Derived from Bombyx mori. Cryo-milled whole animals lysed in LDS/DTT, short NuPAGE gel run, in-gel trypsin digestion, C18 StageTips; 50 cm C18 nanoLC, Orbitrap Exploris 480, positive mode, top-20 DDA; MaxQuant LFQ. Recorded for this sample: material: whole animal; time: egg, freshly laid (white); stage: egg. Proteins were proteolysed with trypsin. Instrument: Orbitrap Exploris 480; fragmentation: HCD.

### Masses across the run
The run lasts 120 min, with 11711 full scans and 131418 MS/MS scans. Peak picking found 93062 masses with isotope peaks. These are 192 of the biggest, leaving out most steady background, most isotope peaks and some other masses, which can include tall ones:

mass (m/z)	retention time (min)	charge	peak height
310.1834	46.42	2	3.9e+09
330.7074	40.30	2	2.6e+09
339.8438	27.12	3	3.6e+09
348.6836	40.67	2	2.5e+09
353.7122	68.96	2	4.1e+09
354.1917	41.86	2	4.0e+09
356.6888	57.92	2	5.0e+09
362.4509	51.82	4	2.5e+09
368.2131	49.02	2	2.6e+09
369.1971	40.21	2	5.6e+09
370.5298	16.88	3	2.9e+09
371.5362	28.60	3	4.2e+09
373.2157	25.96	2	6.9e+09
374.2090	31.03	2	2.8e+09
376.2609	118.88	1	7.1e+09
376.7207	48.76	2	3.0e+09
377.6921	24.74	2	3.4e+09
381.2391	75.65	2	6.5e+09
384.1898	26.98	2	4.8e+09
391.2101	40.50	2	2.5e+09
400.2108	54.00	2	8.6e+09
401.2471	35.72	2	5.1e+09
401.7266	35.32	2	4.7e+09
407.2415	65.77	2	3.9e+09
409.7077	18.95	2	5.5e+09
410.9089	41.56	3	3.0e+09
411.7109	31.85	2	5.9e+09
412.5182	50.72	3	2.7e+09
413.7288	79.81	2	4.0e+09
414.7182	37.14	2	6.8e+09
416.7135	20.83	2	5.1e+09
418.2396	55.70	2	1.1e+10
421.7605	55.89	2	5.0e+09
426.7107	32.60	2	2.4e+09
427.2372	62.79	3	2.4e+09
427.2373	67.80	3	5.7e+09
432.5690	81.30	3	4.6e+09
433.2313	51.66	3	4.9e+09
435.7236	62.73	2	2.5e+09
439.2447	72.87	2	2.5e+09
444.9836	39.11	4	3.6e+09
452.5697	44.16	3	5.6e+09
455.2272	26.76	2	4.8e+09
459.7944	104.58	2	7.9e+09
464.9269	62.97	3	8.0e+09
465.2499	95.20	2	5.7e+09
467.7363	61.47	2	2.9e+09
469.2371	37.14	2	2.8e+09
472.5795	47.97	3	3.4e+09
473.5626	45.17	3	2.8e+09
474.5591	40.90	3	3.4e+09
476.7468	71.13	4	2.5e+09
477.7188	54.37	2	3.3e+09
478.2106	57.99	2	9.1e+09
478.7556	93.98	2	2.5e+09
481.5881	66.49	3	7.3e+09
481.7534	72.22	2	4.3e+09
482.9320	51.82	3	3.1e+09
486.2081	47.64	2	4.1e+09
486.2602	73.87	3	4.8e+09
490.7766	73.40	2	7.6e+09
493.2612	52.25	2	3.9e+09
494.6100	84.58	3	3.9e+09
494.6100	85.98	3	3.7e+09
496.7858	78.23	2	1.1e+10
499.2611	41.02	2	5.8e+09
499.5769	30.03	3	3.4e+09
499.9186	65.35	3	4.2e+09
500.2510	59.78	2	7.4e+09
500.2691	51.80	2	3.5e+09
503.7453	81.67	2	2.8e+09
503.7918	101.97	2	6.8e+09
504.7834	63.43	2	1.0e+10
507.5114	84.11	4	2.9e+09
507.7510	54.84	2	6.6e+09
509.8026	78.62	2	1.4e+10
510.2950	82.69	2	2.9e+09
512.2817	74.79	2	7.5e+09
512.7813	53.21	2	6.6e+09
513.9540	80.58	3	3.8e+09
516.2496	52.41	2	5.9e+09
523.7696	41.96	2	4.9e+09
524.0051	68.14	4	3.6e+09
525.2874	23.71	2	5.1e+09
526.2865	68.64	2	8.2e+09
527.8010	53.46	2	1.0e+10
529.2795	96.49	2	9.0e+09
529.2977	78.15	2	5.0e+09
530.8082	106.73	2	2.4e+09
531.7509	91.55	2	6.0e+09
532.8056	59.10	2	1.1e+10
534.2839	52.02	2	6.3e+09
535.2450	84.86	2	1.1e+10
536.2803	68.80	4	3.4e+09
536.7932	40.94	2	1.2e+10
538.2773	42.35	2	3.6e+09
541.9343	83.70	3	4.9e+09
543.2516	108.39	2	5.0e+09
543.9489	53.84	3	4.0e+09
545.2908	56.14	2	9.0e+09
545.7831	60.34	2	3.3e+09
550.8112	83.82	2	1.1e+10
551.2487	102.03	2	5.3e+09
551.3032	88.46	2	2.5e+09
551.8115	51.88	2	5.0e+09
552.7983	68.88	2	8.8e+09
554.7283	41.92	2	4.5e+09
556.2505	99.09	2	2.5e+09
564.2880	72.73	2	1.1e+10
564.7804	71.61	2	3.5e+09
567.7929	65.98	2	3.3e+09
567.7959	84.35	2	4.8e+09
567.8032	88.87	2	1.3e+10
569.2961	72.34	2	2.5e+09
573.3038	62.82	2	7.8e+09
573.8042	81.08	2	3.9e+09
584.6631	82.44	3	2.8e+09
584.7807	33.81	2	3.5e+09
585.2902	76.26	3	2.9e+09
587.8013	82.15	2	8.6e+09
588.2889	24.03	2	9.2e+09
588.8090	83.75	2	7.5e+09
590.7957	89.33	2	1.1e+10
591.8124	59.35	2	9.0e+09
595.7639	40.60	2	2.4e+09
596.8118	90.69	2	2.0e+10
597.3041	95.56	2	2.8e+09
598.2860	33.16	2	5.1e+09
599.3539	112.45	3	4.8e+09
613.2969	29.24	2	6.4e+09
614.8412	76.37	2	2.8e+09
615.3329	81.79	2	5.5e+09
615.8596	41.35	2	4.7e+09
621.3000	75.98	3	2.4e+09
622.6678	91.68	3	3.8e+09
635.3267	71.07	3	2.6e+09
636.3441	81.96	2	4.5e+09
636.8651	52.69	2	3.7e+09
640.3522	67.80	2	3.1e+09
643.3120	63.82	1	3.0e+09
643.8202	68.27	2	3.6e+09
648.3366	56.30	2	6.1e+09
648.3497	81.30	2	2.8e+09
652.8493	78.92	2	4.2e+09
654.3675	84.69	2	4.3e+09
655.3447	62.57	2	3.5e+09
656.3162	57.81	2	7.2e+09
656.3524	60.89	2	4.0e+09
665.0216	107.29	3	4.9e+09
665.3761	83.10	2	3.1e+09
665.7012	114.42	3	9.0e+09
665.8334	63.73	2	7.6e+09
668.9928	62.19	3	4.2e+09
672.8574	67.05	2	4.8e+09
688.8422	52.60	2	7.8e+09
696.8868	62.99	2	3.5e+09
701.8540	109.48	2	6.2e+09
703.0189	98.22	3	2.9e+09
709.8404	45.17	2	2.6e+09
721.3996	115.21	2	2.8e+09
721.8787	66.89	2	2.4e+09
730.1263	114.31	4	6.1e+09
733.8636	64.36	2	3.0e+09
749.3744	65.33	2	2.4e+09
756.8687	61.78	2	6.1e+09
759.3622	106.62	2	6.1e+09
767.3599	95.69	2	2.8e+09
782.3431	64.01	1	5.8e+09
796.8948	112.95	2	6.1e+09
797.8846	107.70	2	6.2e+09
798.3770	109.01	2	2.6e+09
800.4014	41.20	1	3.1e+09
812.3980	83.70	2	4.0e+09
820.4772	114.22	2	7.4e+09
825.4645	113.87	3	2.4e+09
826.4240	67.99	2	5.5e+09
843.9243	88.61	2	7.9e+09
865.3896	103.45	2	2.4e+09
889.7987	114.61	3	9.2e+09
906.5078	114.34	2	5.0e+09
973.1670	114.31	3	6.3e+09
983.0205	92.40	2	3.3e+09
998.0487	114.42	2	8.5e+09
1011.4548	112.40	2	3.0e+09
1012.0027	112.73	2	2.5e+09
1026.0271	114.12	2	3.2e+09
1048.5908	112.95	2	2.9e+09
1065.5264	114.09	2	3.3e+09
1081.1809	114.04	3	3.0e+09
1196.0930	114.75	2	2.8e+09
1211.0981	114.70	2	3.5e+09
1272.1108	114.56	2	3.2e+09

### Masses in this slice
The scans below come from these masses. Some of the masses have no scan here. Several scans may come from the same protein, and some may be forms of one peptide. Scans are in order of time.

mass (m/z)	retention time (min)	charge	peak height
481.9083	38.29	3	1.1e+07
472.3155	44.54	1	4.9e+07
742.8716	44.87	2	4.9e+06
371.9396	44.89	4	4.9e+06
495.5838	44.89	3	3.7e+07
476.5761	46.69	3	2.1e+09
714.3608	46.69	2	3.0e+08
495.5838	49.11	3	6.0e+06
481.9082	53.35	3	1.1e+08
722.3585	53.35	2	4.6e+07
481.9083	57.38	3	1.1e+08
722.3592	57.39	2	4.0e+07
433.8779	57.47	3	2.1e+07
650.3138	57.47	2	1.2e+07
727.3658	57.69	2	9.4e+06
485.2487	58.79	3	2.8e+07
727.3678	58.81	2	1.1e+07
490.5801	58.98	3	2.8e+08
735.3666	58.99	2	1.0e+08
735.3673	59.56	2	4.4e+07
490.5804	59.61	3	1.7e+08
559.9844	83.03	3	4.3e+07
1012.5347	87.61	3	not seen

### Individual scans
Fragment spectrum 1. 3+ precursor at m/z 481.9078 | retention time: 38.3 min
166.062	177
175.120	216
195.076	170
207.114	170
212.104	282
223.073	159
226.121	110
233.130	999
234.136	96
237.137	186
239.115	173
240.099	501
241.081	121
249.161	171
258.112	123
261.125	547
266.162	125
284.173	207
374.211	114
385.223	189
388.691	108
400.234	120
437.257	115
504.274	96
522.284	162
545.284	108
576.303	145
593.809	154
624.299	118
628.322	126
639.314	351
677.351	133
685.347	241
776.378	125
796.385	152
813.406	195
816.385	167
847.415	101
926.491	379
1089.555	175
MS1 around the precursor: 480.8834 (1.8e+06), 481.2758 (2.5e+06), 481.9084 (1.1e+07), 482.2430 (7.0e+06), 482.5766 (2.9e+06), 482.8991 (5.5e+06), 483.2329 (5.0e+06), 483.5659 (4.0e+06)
Putative peptide: no confident match

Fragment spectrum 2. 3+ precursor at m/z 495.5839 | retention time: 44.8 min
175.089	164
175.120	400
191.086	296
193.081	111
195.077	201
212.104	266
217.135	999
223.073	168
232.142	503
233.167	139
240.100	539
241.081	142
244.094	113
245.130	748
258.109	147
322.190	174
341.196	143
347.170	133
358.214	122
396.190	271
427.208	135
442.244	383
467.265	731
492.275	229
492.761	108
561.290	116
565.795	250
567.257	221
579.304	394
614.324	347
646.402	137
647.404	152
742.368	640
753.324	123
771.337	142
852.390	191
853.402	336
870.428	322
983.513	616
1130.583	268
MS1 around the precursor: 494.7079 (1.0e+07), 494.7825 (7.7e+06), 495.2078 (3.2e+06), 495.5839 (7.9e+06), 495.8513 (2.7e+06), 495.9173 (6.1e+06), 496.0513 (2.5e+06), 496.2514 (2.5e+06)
Putative peptide: EQPFLQYHTH[Carbamidomethyl]K
Estimated confidence: likely
Lower-ranked matches: EQPFLQYHTHK[Carbamidomethyl] [unlikely]
These differ only in where the modification sits.
From: Vitellogenin (VG, Q27309), if the peptide is right
Annotated peaks, assuming the first:
175.089	164	unassigned
175.120	400	unassigned
191.086	296	unassigned
193.081	111	unassigned
195.077	201	unassigned
212.104	266	unassigned
217.135	999	internal PF-CO
223.073	168	unassigned
232.142	503	unassigned
233.167	139	unassigned
240.100	539	b2-H2O
241.081	142	b2-NH3
244.094	113	unassigned
245.130	748	internal PF
258.109	147	b2
322.190	174	unassigned
341.196	143	y2
347.170	133	unassigned
358.214	122	internal PFL
396.190	271	unassigned
427.208	135	y6-NH3(2+)
442.244	383	y3
467.265	731	unassigned
492.275	229	unassigned
492.761	108	unassigned
561.290	116	y4-H2O
565.795	250	y8(2+)
567.257	221	unassigned
579.304	394	y4
614.324	347	y9(2+)
646.402	137	unassigned
647.404	152	unassigned
742.368	640	y5
753.324	123	unassigned
771.337	142	unassigned
852.390	191	unassigned
853.402	336	y6-NH3
870.428	322	y6
983.513	616	y7
1130.583	268	y8

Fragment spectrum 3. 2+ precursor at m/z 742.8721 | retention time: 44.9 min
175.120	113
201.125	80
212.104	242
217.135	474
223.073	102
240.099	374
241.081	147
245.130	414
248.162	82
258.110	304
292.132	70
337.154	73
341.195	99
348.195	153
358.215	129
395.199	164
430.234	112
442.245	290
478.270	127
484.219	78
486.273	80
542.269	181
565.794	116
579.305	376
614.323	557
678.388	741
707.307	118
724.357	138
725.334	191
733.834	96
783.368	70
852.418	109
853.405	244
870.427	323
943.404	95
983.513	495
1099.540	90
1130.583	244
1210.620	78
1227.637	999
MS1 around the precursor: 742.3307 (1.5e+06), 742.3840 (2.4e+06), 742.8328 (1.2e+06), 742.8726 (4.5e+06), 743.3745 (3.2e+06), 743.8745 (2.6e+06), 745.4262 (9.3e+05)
Putative peptide: EQPFLQYHTH[Carbamidomethyl]K
Estimated confidence: likely
Lower-ranked matches: EQPFLQYHTHK[Carbamidomethyl] [unlikely]
These differ only in where the modification sits.
From: Vitellogenin (VG, Q27309), if the peptide is right
Annotated peaks, assuming the first:
175.120	113	unassigned
201.125	80	unassigned
212.104	242	unassigned
217.135	474	internal PF-CO
223.073	102	unassigned
240.099	374	b2-H2O
241.081	147	b2-NH3
245.130	414	internal PF
248.162	82	unassigned
258.110	304	b2
292.132	70	internal QY
337.154	73	b3-H2O
341.195	99	y2
348.195	153	unassigned
358.215	129	internal PFL
395.199	164	unassigned
430.234	112	unassigned
442.245	290	y3
478.270	127	unassigned
484.219	78	b4-H2O
486.273	80	internal QPFL
542.269	181	unassigned
565.794	116	y8(2+)
579.305	376	y4
614.323	557	y9(2+)
678.388	741	unassigned
707.307	118	unassigned
724.357	138	y5-H2O
725.334	191	unassigned
733.834	96	unassigned
783.368	70	unassigned
852.418	109	y6-H2O
853.405	244	y6-NH3
870.427	323	y6
943.404	95	unassigned
983.513	495	y7
1099.540	90	unassigned
1130.583	244	y8
1210.620	78	y9-NH3
1227.637	999	y9

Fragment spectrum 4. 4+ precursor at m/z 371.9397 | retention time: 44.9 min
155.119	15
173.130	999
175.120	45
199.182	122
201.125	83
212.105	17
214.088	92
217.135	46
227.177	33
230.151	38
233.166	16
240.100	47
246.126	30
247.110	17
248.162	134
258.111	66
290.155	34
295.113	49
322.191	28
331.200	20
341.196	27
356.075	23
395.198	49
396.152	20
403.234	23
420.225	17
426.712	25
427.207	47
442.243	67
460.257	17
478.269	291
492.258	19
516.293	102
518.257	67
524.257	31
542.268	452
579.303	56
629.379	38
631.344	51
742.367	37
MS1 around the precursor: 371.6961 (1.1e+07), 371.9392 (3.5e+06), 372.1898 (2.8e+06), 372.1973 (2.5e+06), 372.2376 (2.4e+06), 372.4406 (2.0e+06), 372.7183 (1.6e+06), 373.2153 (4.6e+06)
Putative peptide: EQPFLQYHTH[Carbamidomethyl]K
Estimated confidence: unlikely
From: Vitellogenin (VG, Q27309), if the peptide is right
Annotated peaks:
155.119	15	unassigned
173.130	999	unassigned
175.120	45	unassigned
199.182	122	unassigned
201.125	83	unassigned
212.105	17	unassigned
214.088	92	unassigned
217.135	46	unassigned
227.177	33	unassigned
230.151	38	unassigned
233.166	16	unassigned
240.100	47	b2-H2O
246.126	30	unassigned
247.110	17	unassigned
248.162	134	unassigned
258.111	66	b2
290.155	34	y4(2+)
295.113	49	unassigned
322.191	28	unassigned
331.200	20	unassigned
341.196	27	y2
356.075	23	unassigned
395.198	49	unassigned
396.152	20	unassigned
403.234	23	unassigned
420.225	17	unassigned
426.712	25	y6-H2O(2+)
427.207	47	y6-NH3(2+)
442.243	67	y3
460.257	17	unassigned
478.269	291	unassigned
492.258	19	y7(2+)
516.293	102	unassigned
518.257	67	unassigned
524.257	31	unassigned
542.268	452	unassigned
579.303	56	y4
629.379	38	unassigned
631.344	51	unassigned
742.367	37	y5

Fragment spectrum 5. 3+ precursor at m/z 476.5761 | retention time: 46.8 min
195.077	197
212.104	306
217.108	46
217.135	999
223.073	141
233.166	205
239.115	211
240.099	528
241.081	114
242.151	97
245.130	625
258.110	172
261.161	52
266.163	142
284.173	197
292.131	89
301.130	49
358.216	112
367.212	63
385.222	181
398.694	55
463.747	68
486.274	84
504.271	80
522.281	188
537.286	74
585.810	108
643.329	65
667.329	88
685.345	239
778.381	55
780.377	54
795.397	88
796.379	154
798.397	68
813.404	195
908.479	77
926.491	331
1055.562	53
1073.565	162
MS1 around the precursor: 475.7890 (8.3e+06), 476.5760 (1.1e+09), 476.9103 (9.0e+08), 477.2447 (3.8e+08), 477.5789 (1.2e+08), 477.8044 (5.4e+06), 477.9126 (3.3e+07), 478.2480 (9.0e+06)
Putative peptide: EQPFLQYHTHK
Estimated confidence: confident
From: Vitellogenin (VG, Q27309)
Annotated peaks:
195.077	197	unassigned
212.104	306	unassigned
217.108	46	unassigned
217.135	999	internal PF-CO
223.073	141	unassigned
233.166	205	internal FL-CO
239.115	211	internal HT
240.099	528	b2-H2O
241.081	114	b2-NH3
242.151	97	internal LQ
245.130	625	internal PF
258.110	172	b2
261.161	52	internal FL
266.163	142	y2-H2O
284.173	197	y2
292.131	89	internal QY
301.130	49	internal YH
358.216	112	internal PFL
367.212	63	y3-H2O
385.222	181	y3
398.694	55	y6-NH3(2+)
463.747	68	y7(2+)
486.274	84	internal QPFL
504.271	80	y4-H2O
522.281	188	y4
537.286	74	y8(2+)
585.810	108	y9(2+)
643.329	65	unassigned
667.329	88	y5-H2O
685.345	239	y5
778.381	55	unassigned
780.377	54	unassigned
795.397	88	y6-H2O
796.379	154	y6-NH3
798.397	68	unassigned
813.404	195	y6
908.479	77	y7-H2O
926.491	331	y7
1055.562	53	unassigned
1073.565	162	y8

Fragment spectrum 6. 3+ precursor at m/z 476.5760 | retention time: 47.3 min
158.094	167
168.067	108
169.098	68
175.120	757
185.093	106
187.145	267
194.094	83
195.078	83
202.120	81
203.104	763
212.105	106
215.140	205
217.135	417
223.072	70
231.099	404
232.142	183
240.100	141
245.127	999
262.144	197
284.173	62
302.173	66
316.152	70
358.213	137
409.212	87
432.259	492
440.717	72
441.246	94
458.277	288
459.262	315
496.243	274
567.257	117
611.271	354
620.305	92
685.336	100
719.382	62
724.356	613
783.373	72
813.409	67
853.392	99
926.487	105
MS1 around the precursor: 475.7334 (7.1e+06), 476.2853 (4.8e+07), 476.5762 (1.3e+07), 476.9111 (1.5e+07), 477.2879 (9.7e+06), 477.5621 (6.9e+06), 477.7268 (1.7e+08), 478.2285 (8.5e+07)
Same precursor as scan 5. Recurring here: that scan's y2, y5, y6 and y7.
Putative peptide: EQPFLQYHTHK
Estimated confidence: probable
From: Vitellogenin (VG, Q27309)
Annotated peaks:
158.094	167	unassigned
168.067	108	unassigned
169.098	68	unassigned
175.120	757	unassigned
185.093	106	unassigned
187.145	267	unassigned
194.094	83	unassigned
195.078	83	unassigned
202.120	81	unassigned
203.104	763	unassigned
212.105	106	unassigned
215.140	205	unassigned
217.135	417	unassigned
223.072	70	unassigned
231.099	404	unassigned
232.142	183	unassigned
240.100	141	b2-H2O
245.127	999	unassigned
262.144	197	unassigned
284.173	62	y2
302.173	66	unassigned
316.152	70	unassigned
358.213	137	unassigned
409.212	87	unassigned
432.259	492	unassigned
440.717	72	unassigned
441.246	94	unassigned
458.277	288	unassigned
459.262	315	unassigned
496.243	274	unassigned
567.257	117	unassigned
611.271	354	unassigned
620.305	92	unassigned
685.336	100	y5
719.382	62	unassigned
724.356	613	unassigned
783.373	72	unassigned
813.409	67	y6
853.392	99	unassigned
926.487	105	y7

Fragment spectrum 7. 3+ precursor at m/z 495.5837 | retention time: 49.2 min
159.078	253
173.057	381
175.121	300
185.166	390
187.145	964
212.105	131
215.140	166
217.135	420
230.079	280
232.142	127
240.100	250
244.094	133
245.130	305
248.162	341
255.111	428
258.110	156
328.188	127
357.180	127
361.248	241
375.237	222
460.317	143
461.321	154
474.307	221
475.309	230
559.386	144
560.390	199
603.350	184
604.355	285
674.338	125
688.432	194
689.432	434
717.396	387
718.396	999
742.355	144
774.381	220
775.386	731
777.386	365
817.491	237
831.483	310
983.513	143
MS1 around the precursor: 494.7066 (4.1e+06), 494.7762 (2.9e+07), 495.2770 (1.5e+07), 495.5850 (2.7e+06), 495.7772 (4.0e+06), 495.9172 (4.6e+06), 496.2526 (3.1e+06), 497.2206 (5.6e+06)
Putative peptide: EQPFLQYH[Carbamidomethyl]THK
Estimated confidence: unlikely
Lower-ranked matches: EQPFLQYHTH[Carbamidomethyl]K [unlikely]
These differ only in where the modification sits.
From: Vitellogenin (VG, Q27309), if the peptide is right
Annotated peaks, assuming the first:
159.078	253	unassigned
173.057	381	unassigned
175.121	300	unassigned
185.166	390	unassigned
187.145	964	unassigned
212.105	131	unassigned
215.140	166	unassigned
217.135	420	unassigned
230.079	280	unassigned
232.142	127	unassigned
240.100	250	b2-H2O
244.094	133	unassigned
245.130	305	unassigned
248.162	341	unassigned
255.111	428	unassigned
258.110	156	b2
328.188	127	unassigned
357.180	127	unassigned
361.248	241	unassigned
375.237	222	unassigned
460.317	143	unassigned
461.321	154	unassigned
474.307	221	unassigned
475.309	230	unassigned
559.386	144	unassigned
560.390	199	unassigned
603.350	184	unassigned
604.355	285	unassigned
674.338	125	unassigned
688.432	194	unassigned
689.432	434	unassigned
717.396	387	unassigned
718.396	999	unassigned
742.355	144	y5
774.381	220	unassigned
775.386	731	unassigned
777.386	365	unassigned
817.491	237	unassigned
831.483	310	unassigned
983.513	143	y7

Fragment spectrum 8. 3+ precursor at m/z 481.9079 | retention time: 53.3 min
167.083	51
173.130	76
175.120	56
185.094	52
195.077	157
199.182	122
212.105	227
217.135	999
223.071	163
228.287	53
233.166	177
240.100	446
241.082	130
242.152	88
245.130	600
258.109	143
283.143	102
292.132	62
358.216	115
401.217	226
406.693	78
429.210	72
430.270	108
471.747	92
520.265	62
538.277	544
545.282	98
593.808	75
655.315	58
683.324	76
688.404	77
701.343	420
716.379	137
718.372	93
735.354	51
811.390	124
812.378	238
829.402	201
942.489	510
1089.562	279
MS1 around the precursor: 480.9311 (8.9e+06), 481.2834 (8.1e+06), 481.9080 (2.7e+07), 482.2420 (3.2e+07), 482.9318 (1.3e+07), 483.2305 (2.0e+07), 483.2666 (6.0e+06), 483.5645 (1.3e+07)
Compared with scan 5, the neutral mass is about 16.00 Da heavier. The peaks in common include scan 5's b2. Moved by the same mass: scan 5's y3 to 401.22, y4 to 538.28, y5 to 701.34, y6 to 829.40, y7 to 942.49.
Putative peptide: EQPFLQYHTH[Oxidation]K
Estimated confidence: likely
From: Vitellogenin (VG, Q27309), if the peptide is right
Annotated peaks:
167.083	51	unassigned
173.130	76	unassigned
175.120	56	unassigned
185.094	52	unassigned
195.077	157	unassigned
199.182	122	unassigned
212.105	227	unassigned
217.135	999	internal PF-CO
223.071	163	unassigned
228.287	53	unassigned
233.166	177	unassigned
240.100	446	b2-H2O
241.082	130	b2-NH3
242.152	88	internal LQ
245.130	600	internal PF
258.109	143	b2
283.143	102	y2-NH3
292.132	62	internal QY
358.216	115	internal PFL
401.217	226	y3
406.693	78	y6-NH3(2+)
429.210	72	unassigned
430.270	108	unassigned
471.747	92	y7(2+)
520.265	62	y4-H2O
538.277	544	y4
545.282	98	y8(2+)
593.808	75	y9(2+)
655.315	58	unassigned
683.324	76	unassigned
688.404	77	unassigned
701.343	420	y5
716.379	137	unassigned
718.372	93	unassigned
735.354	51	unassigned
811.390	124	y6-H2O
812.378	238	y6-NH3
829.402	201	y6
942.489	510	y7
1089.562	279	y8

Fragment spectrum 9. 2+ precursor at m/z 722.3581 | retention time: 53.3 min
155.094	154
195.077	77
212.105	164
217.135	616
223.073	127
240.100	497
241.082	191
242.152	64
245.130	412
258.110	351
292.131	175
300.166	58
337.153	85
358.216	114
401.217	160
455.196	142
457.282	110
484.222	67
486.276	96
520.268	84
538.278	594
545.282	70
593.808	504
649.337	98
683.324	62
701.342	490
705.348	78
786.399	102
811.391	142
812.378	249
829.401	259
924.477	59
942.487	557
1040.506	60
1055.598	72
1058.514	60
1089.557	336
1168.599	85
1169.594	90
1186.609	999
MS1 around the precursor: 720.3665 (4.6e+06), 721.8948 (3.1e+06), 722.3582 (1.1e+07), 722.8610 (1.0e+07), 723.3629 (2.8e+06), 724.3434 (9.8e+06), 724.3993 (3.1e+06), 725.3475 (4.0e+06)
Against scan 5, this peptide measures about 16.00 Da heavier. The peaks in common include that scan's b2. Moved by the same mass: that scan's y2 to 300.17, y3 to 401.22, y4 to 538.28, y5 to 701.34, y6 to 829.40.
Putative peptide: EQPFLQYHTH[Oxidation]K
Estimated confidence: likely
From: Vitellogenin (VG, Q27309), if the peptide is right
Annotated peaks:
155.094	154	unassigned
195.077	77	unassigned
212.105	164	unassigned
217.135	616	internal PF-CO
223.073	127	unassigned
240.100	497	b2-H2O
241.082	191	b2-NH3
242.152	64	internal LQ
245.130	412	internal PF
258.110	351	b2
292.131	175	internal QY
300.166	58	y2
337.153	85	b3-H2O
358.216	114	internal PFL
401.217	160	y3
455.196	142	unassigned
457.282	110	unassigned
484.222	67	b4-H2O
486.276	96	internal QPFL
520.268	84	y4-H2O
538.278	594	y4
545.282	70	y8(2+)
593.808	504	y9(2+)
649.337	98	internal PFLQY
683.324	62	y5-H2O
701.342	490	y5
705.348	78	unassigned
786.399	102	internal PFLQYH
811.391	142	y6-H2O
812.378	249	y6-NH3
829.401	259	y6
924.477	59	y7-H2O
942.487	557	y7
1040.506	60	unassigned
1055.598	72	unassigned
1058.514	60	unassigned
1089.557	336	y8
1168.599	85	y9-H2O
1169.594	90	y9-H2O 13C
1186.609	999	y9

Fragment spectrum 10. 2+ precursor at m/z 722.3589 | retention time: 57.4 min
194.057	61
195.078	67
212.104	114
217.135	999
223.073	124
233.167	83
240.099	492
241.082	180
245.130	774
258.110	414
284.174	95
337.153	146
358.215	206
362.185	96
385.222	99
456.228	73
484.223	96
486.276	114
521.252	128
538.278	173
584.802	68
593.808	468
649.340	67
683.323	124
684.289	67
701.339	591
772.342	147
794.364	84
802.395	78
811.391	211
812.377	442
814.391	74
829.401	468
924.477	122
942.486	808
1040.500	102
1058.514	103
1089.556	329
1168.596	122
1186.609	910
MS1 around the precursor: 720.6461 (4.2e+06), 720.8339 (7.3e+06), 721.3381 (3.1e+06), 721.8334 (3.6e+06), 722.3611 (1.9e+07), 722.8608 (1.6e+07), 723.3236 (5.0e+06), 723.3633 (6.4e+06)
Relative to scan 5, this peptide measures about 16.00 Da heavier. The peaks in common include scan 5's b2, y2 and y3. Moved by the same mass: that scan's y4 to 538.28, y5 to 701.34, y6 to 829.40, y7 to 942.49, y8 to 1089.56.
Putative peptide: EQPFLQYH[Oxidation]THK
Estimated confidence: probable
From: Vitellogenin (VG, Q27309)
Annotated peaks:
194.057	61	unassigned
195.078	67	unassigned
212.104	114	unassigned
217.135	999	internal PF-CO
223.073	124	unassigned
233.167	83	unassigned
240.099	492	b2-H2O
241.082	180	b2-NH3
245.130	774	internal PF
258.110	414	b2
284.174	95	y2
337.153	146	b3-H2O
358.215	206	internal PFL
362.185	96	unassigned
385.222	99	y3
456.228	73	unassigned
484.223	96	b4-H2O
486.276	114	internal QPFL
521.252	128	y4-NH3
538.278	173	y4
584.802	68	y9-H2O(2+)
593.808	468	y9(2+)
649.340	67	internal PFLQY
683.323	124	unassigned
684.289	67	unassigned
701.339	591	y5
772.342	147	unassigned
794.364	84	unassigned
802.395	78	internal PFLQYH[Oxidation]
811.391	211	y6-H2O
812.377	442	y6-NH3
814.391	74	unassigned
829.401	468	y6
924.477	122	y7-H2O
942.486	808	y7
1040.500	102	unassigned
1058.514	103	unassigned
1089.556	329	y8
1168.596	122	y9-H2O
1186.609	910	y9

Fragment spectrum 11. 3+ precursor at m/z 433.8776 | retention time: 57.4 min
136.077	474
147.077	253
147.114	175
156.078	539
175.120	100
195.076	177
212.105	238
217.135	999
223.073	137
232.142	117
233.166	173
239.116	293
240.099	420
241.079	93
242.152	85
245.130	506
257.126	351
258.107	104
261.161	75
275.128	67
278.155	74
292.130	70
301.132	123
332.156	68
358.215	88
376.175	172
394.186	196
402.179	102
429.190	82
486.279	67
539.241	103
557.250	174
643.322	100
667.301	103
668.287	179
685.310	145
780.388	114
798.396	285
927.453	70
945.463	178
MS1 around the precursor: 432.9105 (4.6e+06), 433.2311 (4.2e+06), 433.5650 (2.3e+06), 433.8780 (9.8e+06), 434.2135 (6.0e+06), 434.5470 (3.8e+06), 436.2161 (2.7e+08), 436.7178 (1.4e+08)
Relative to scan 6, this peptide measures about 128.10 Da lighter. Shifted by that mass: that scan's y2 to 156.08 (y1 here), y5 to 557.25 (y4 here), y6 to 685.31 (y5 here), y7 to 798.40 (y6 here).
Putative peptide: EQPFLQYHTH
Estimated confidence: confident
From: Vitellogenin (VG, Q27309)
Annotated peaks:
136.077	474	Y immonium
147.077	253	unassigned
147.114	175	unassigned
156.078	539	y1
175.120	100	unassigned
195.076	177	unassigned
212.105	238	unassigned
217.135	999	internal PF-CO
223.073	137	unassigned
232.142	117	unassigned
233.166	173	internal FL-CO
239.116	293	y2-H2O
240.099	420	b2-H2O
241.079	93	unassigned
242.152	85	internal LQ
245.130	506	internal PF
257.126	351	y2
258.107	104	b2
261.161	75	internal FL
275.128	67	unassigned
278.155	74	unassigned
292.130	70	internal QY
301.132	123	internal YH
332.156	68	unassigned
358.215	88	internal PFL
376.175	172	y3-H2O
394.186	196	y3
402.179	102	internal YHT
429.190	82	internal QYH
486.279	67	unassigned
539.241	103	y4-H2O
557.250	174	y4
643.322	100	unassigned
667.301	103	y5-H2O
668.287	179	y5-NH3
685.310	145	y5
780.388	114	y6-H2O
798.396	285	y6
927.453	70	y7-H2O
945.463	178	y7

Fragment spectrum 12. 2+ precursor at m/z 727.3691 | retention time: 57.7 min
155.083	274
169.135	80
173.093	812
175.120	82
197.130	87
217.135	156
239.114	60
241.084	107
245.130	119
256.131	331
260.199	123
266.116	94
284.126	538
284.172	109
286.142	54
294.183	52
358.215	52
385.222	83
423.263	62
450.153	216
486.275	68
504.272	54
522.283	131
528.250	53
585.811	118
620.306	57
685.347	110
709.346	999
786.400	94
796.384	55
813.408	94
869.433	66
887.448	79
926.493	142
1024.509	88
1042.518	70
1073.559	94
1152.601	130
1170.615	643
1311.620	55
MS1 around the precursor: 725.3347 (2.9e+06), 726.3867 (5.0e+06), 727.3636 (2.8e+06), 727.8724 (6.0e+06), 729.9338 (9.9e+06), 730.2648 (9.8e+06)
Against scan 5, this peptide measures about 26.02 Da heavier. Recurring here: that scan's y2, y3, y4, y5, y6, y7, y8 and y9(2+). Moved by the same mass: scan 5's b2 to 284.13.
Putative peptide: [Delta:H(2)C(2)]-EQPFLQYHTHK
Estimated confidence: probable
From: Vitellogenin (VG, Q27309)
Annotated peaks:
155.083	274	unassigned
169.135	80	unassigned
173.093	812	unassigned
175.120	82	unassigned
197.130	87	unassigned
217.135	156	internal PF-CO
239.114	60	internal HT
241.084	107	unassigned
245.130	119	internal PF
256.131	331	a2
260.199	123	unassigned
266.116	94	b2-H2O
284.126	538	b2
284.172	109	y2
286.142	54	unassigned
294.183	52	unassigned
358.215	52	internal PFL
385.222	83	y3
423.263	62	unassigned
450.153	216	unassigned
486.275	68	internal QPFL
504.272	54	y4-H2O
522.283	131	y4
528.250	53	b4
585.811	118	y9(2+)
620.306	57	unassigned
685.347	110	y5
709.346	999	unassigned
786.400	94	internal PFLQYH
796.384	55	y6-NH3
813.408	94	y6
869.433	66	unassigned
887.448	79	unassigned
926.493	142	y7
1024.509	88	unassigned
1042.518	70	unassigned
1073.559	94	y8
1152.601	130	y9-H2O
1170.615	643	y9
1311.620	55	unassigned

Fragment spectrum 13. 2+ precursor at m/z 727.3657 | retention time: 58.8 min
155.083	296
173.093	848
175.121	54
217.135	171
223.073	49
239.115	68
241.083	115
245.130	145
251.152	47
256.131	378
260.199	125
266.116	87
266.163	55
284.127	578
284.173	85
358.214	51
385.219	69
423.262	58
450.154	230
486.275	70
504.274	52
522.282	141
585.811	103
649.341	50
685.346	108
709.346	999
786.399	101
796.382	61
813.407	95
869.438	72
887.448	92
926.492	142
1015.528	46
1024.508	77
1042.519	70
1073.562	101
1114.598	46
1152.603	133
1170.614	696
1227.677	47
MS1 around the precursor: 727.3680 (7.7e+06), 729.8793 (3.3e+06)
The same precursor as scan 12. The peaks in common include scan 12's y3, y4, y5, y6, y7, y8, y9 and y9(2+).
Putative peptide: [Delta:H(2)C(2)]-EQPFLQYHTHK
Estimated confidence: probable
From: Vitellogenin (VG, Q27309)
Annotated peaks:
155.083	296	unassigned
173.093	848	unassigned
175.121	54	unassigned
217.135	171	internal PF-CO
223.073	49	unassigned
239.115	68	internal HT
241.083	115	unassigned
245.130	145	internal PF
251.152	47	unassigned
256.131	378	a2
260.199	125	unassigned
266.116	87	b2-H2O
266.163	55	y2-H2O
284.127	578	b2
284.173	85	y2
358.214	51	internal PFL
385.219	69	y3
423.262	58	unassigned
450.154	230	unassigned
486.275	70	internal QPFL
504.274	52	y4-H2O
522.282	141	y4
585.811	103	y9(2+)
649.341	50	internal PFLQY
685.346	108	y5
709.346	999	unassigned
786.399	101	internal PFLQYH
796.382	61	y6-NH3
813.407	95	y6
869.438	72	unassigned
887.448	92	unassigned
926.492	142	y7
1015.528	46	unassigned
1024.508	77	unassigned
1042.519	70	unassigned
1073.562	101	y8
1114.598	46	unassigned
1152.603	133	y9-H2O
1170.614	696	y9
1227.677	47	unassigned

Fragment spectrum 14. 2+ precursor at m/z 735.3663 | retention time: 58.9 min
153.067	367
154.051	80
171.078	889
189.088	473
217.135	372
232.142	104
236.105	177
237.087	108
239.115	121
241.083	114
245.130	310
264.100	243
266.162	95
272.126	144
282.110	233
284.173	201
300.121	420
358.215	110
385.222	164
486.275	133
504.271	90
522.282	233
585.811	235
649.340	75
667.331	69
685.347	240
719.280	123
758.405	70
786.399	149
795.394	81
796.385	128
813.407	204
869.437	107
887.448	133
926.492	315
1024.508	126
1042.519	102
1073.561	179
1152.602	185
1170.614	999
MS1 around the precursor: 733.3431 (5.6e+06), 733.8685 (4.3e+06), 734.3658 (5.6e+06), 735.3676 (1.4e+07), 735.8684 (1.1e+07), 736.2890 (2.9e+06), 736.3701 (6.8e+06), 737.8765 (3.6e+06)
Against scan 5, the neutral mass is about 42.01 Da heavier. The peaks in common include that scan's y2, y3, y4, y5, y6, y7, y8 and y9(2+). Shifted by that mass: that scan's b2 to 300.12.
Putative peptide: [Acetyl]-EQPFLQYHTHK
Estimated confidence: probable
From: Vitellogenin (VG, Q27309)
Annotated peaks:
153.067	367	unassigned
154.051	80	unassigned
171.078	889	unassigned
189.088	473	unassigned
217.135	372	internal PF-CO
232.142	104	unassigned
236.105	177	unassigned
237.087	108	unassigned
239.115	121	internal HT
241.083	114	unassigned
245.130	310	internal PF
264.100	243	unassigned
266.162	95	y2-H2O
272.126	144	a2
282.110	233	b2-H2O
284.173	201	y2
300.121	420	b2
358.215	110	internal PFL
385.222	164	y3
486.275	133	internal QPFL
504.271	90	y4-H2O
522.282	233	y4
585.811	235	y9(2+)
649.340	75	internal PFLQY
667.331	69	y5-H2O
685.347	240	y5
719.280	123	unassigned
758.405	70	unassigned
786.399	149	internal PFLQYH
795.394	81	y6-H2O
796.385	128	y6-NH3
813.407	204	y6
869.437	107	unassigned
887.448	133	unassigned
926.492	315	y7
1024.508	126	unassigned
1042.519	102	unassigned
1073.561	179	y8
1152.602	185	y9-H2O
1170.614	999	y9

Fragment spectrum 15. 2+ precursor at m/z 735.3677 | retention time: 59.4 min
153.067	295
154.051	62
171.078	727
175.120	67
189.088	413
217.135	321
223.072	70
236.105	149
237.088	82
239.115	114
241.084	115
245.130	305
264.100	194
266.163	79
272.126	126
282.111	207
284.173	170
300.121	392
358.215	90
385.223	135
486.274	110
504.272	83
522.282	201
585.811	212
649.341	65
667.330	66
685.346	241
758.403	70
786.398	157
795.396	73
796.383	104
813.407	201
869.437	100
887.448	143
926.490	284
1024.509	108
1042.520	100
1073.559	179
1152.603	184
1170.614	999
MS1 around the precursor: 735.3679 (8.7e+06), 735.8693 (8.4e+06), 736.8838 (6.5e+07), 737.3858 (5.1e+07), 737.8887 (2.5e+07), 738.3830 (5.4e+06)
Same precursor as scan 14. The peaks in common include that scan's y3, y4, y5, y6, y7, y8, y9 and y9(2+).
Putative peptide: [Acetyl]-EQPFLQYHTHK
Estimated confidence: probable
From: Vitellogenin (VG, Q27309)
Annotated peaks:
153.067	295	unassigned
154.051	62	unassigned
171.078	727	unassigned
175.120	67	unassigned
189.088	413	unassigned
217.135	321	internal PF-CO
223.072	70	unassigned
236.105	149	unassigned
237.088	82	unassigned
239.115	114	internal HT
241.084	115	unassigned
245.130	305	internal PF
264.100	194	unassigned
266.163	79	y2-H2O
272.126	126	a2
282.111	207	b2-H2O
284.173	170	y2
300.121	392	b2
358.215	90	internal PFL
385.223	135	y3
486.274	110	internal QPFL
504.272	83	y4-H2O
522.282	201	y4
585.811	212	y9(2+)
649.341	65	internal PFLQY
667.330	66	y5-H2O
685.346	241	y5
758.403	70	unassigned
786.398	157	internal PFLQYH
795.396	73	y6-H2O
796.383	104	y6-NH3
813.407	201	y6
869.437	100	unassigned
887.448	143	unassigned
926.490	284	y7
1024.509	108	unassigned
1042.520	100	unassigned
1073.559	179	y8
1152.603	184	y9-H2O
1170.614	999	y9

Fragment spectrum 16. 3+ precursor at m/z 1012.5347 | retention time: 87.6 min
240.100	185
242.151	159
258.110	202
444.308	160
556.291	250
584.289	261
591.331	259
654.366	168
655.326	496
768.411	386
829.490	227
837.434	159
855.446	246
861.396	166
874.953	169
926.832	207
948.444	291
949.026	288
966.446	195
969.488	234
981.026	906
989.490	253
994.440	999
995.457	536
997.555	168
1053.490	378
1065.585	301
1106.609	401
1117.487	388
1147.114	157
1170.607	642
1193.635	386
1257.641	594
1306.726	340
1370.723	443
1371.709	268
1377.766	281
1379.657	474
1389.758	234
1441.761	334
Putative peptide: EQPFLQYHTHKDGVLVINIEDDRIR
Estimated confidence: possible
From: Vitellogenin (VG, Q27309), if the peptide is right
Annotated peaks:
240.100	185	b2-H2O
242.151	159	unassigned
258.110	202	b2
444.308	160	y3
556.291	250	unassigned
584.289	261	unassigned
591.331	259	unassigned
654.366	168	unassigned
655.326	496	unassigned
768.411	386	unassigned
829.490	227	unassigned
837.434	159	unassigned
855.446	246	unassigned
861.396	166	unassigned
874.953	169	unassigned
926.832	207	y23(3+)
948.444	291	unassigned
949.026	288	unassigned
966.446	195	unassigned
969.488	234	unassigned
981.026	906	unassigned
989.490	253	unassigned
994.440	999	unassigned
995.457	536	unassigned
997.555	168	unassigned
1053.490	378	unassigned
1065.585	301	y18(2+)
1106.609	401	unassigned
1117.487	388	unassigned
1147.114	157	y19(2+)
1170.607	642	unassigned
1193.635	386	unassigned
1257.641	594	unassigned
1306.726	340	unassigned
1370.723	443	unassigned
1371.709	268	unassigned
1377.766	281	unassigned
1379.657	474	unassigned
1389.758	234	y23(2+)
1441.761	334	unassigned
Probable second peptide in the scan: IVSM[Oxidation]HALSPIVYM[Oxidation]NYVR [z=2] - b5 584.29, b6 655.33, b7 768.41, b8 855.45, y6 861.40, y9 1170.61, y10 1257.64, y11 1370.72, y12 1441.76

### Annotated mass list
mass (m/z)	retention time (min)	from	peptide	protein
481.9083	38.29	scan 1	unlabelled	-
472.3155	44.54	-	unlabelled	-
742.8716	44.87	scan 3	EQPFLQYHTH[Carbamidomethyl]K (uncertain)	VG, if the peptide is right
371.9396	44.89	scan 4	EQPFLQYHTH[Carbamidomethyl]K (only a guess)	VG, if the peptide is right
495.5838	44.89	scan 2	EQPFLQYHTH[Carbamidomethyl]K (uncertain)	VG, if the peptide is right
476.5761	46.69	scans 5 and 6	EQPFLQYHTHK	VG
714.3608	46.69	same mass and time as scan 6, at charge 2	EQPFLQYHTHK	VG
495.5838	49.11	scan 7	EQPFLQYH[Carbamidomethyl]THK (only a guess)	VG, if the peptide is right
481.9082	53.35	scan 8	EQPFLQYHTH[Oxidation]K (uncertain)	VG, if the peptide is right
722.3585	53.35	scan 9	EQPFLQYHTH[Oxidation]K (uncertain)	VG, if the peptide is right
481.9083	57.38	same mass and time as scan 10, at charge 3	EQPFLQYH[Oxidation]THK	VG
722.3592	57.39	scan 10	EQPFLQYH[Oxidation]THK	VG
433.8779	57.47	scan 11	EQPFLQYHTH	VG
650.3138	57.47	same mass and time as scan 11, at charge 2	EQPFLQYHTH	VG
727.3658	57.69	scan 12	[Delta:H(2)C(2)]-EQPFLQYHTHK	VG
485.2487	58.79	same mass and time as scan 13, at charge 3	[Delta:H(2)C(2)]-EQPFLQYHTHK	VG
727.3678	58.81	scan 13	[Delta:H(2)C(2)]-EQPFLQYHTHK	VG
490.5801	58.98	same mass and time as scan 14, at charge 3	[Acetyl]-EQPFLQYHTHK	VG
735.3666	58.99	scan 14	[Acetyl]-EQPFLQYHTHK	VG
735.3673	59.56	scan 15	[Acetyl]-EQPFLQYHTHK	VG
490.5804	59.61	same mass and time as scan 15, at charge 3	[Acetyl]-EQPFLQYHTHK	VG
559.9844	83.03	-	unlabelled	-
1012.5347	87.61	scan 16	EQPFLQYHTHKDGVLVINIEDDRIR (uncertain)	VG, if the peptide is right

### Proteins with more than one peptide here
- Scans 5, 6, 10, 11, 12, 13, 14 and 15: 2 peptides of Vitellogenin (VG, Q27309). These scans cover residues 1555-1565 of its 1782 residues. Scans 2, 3, 4, 7, 8, 9 and 16 may belong here too.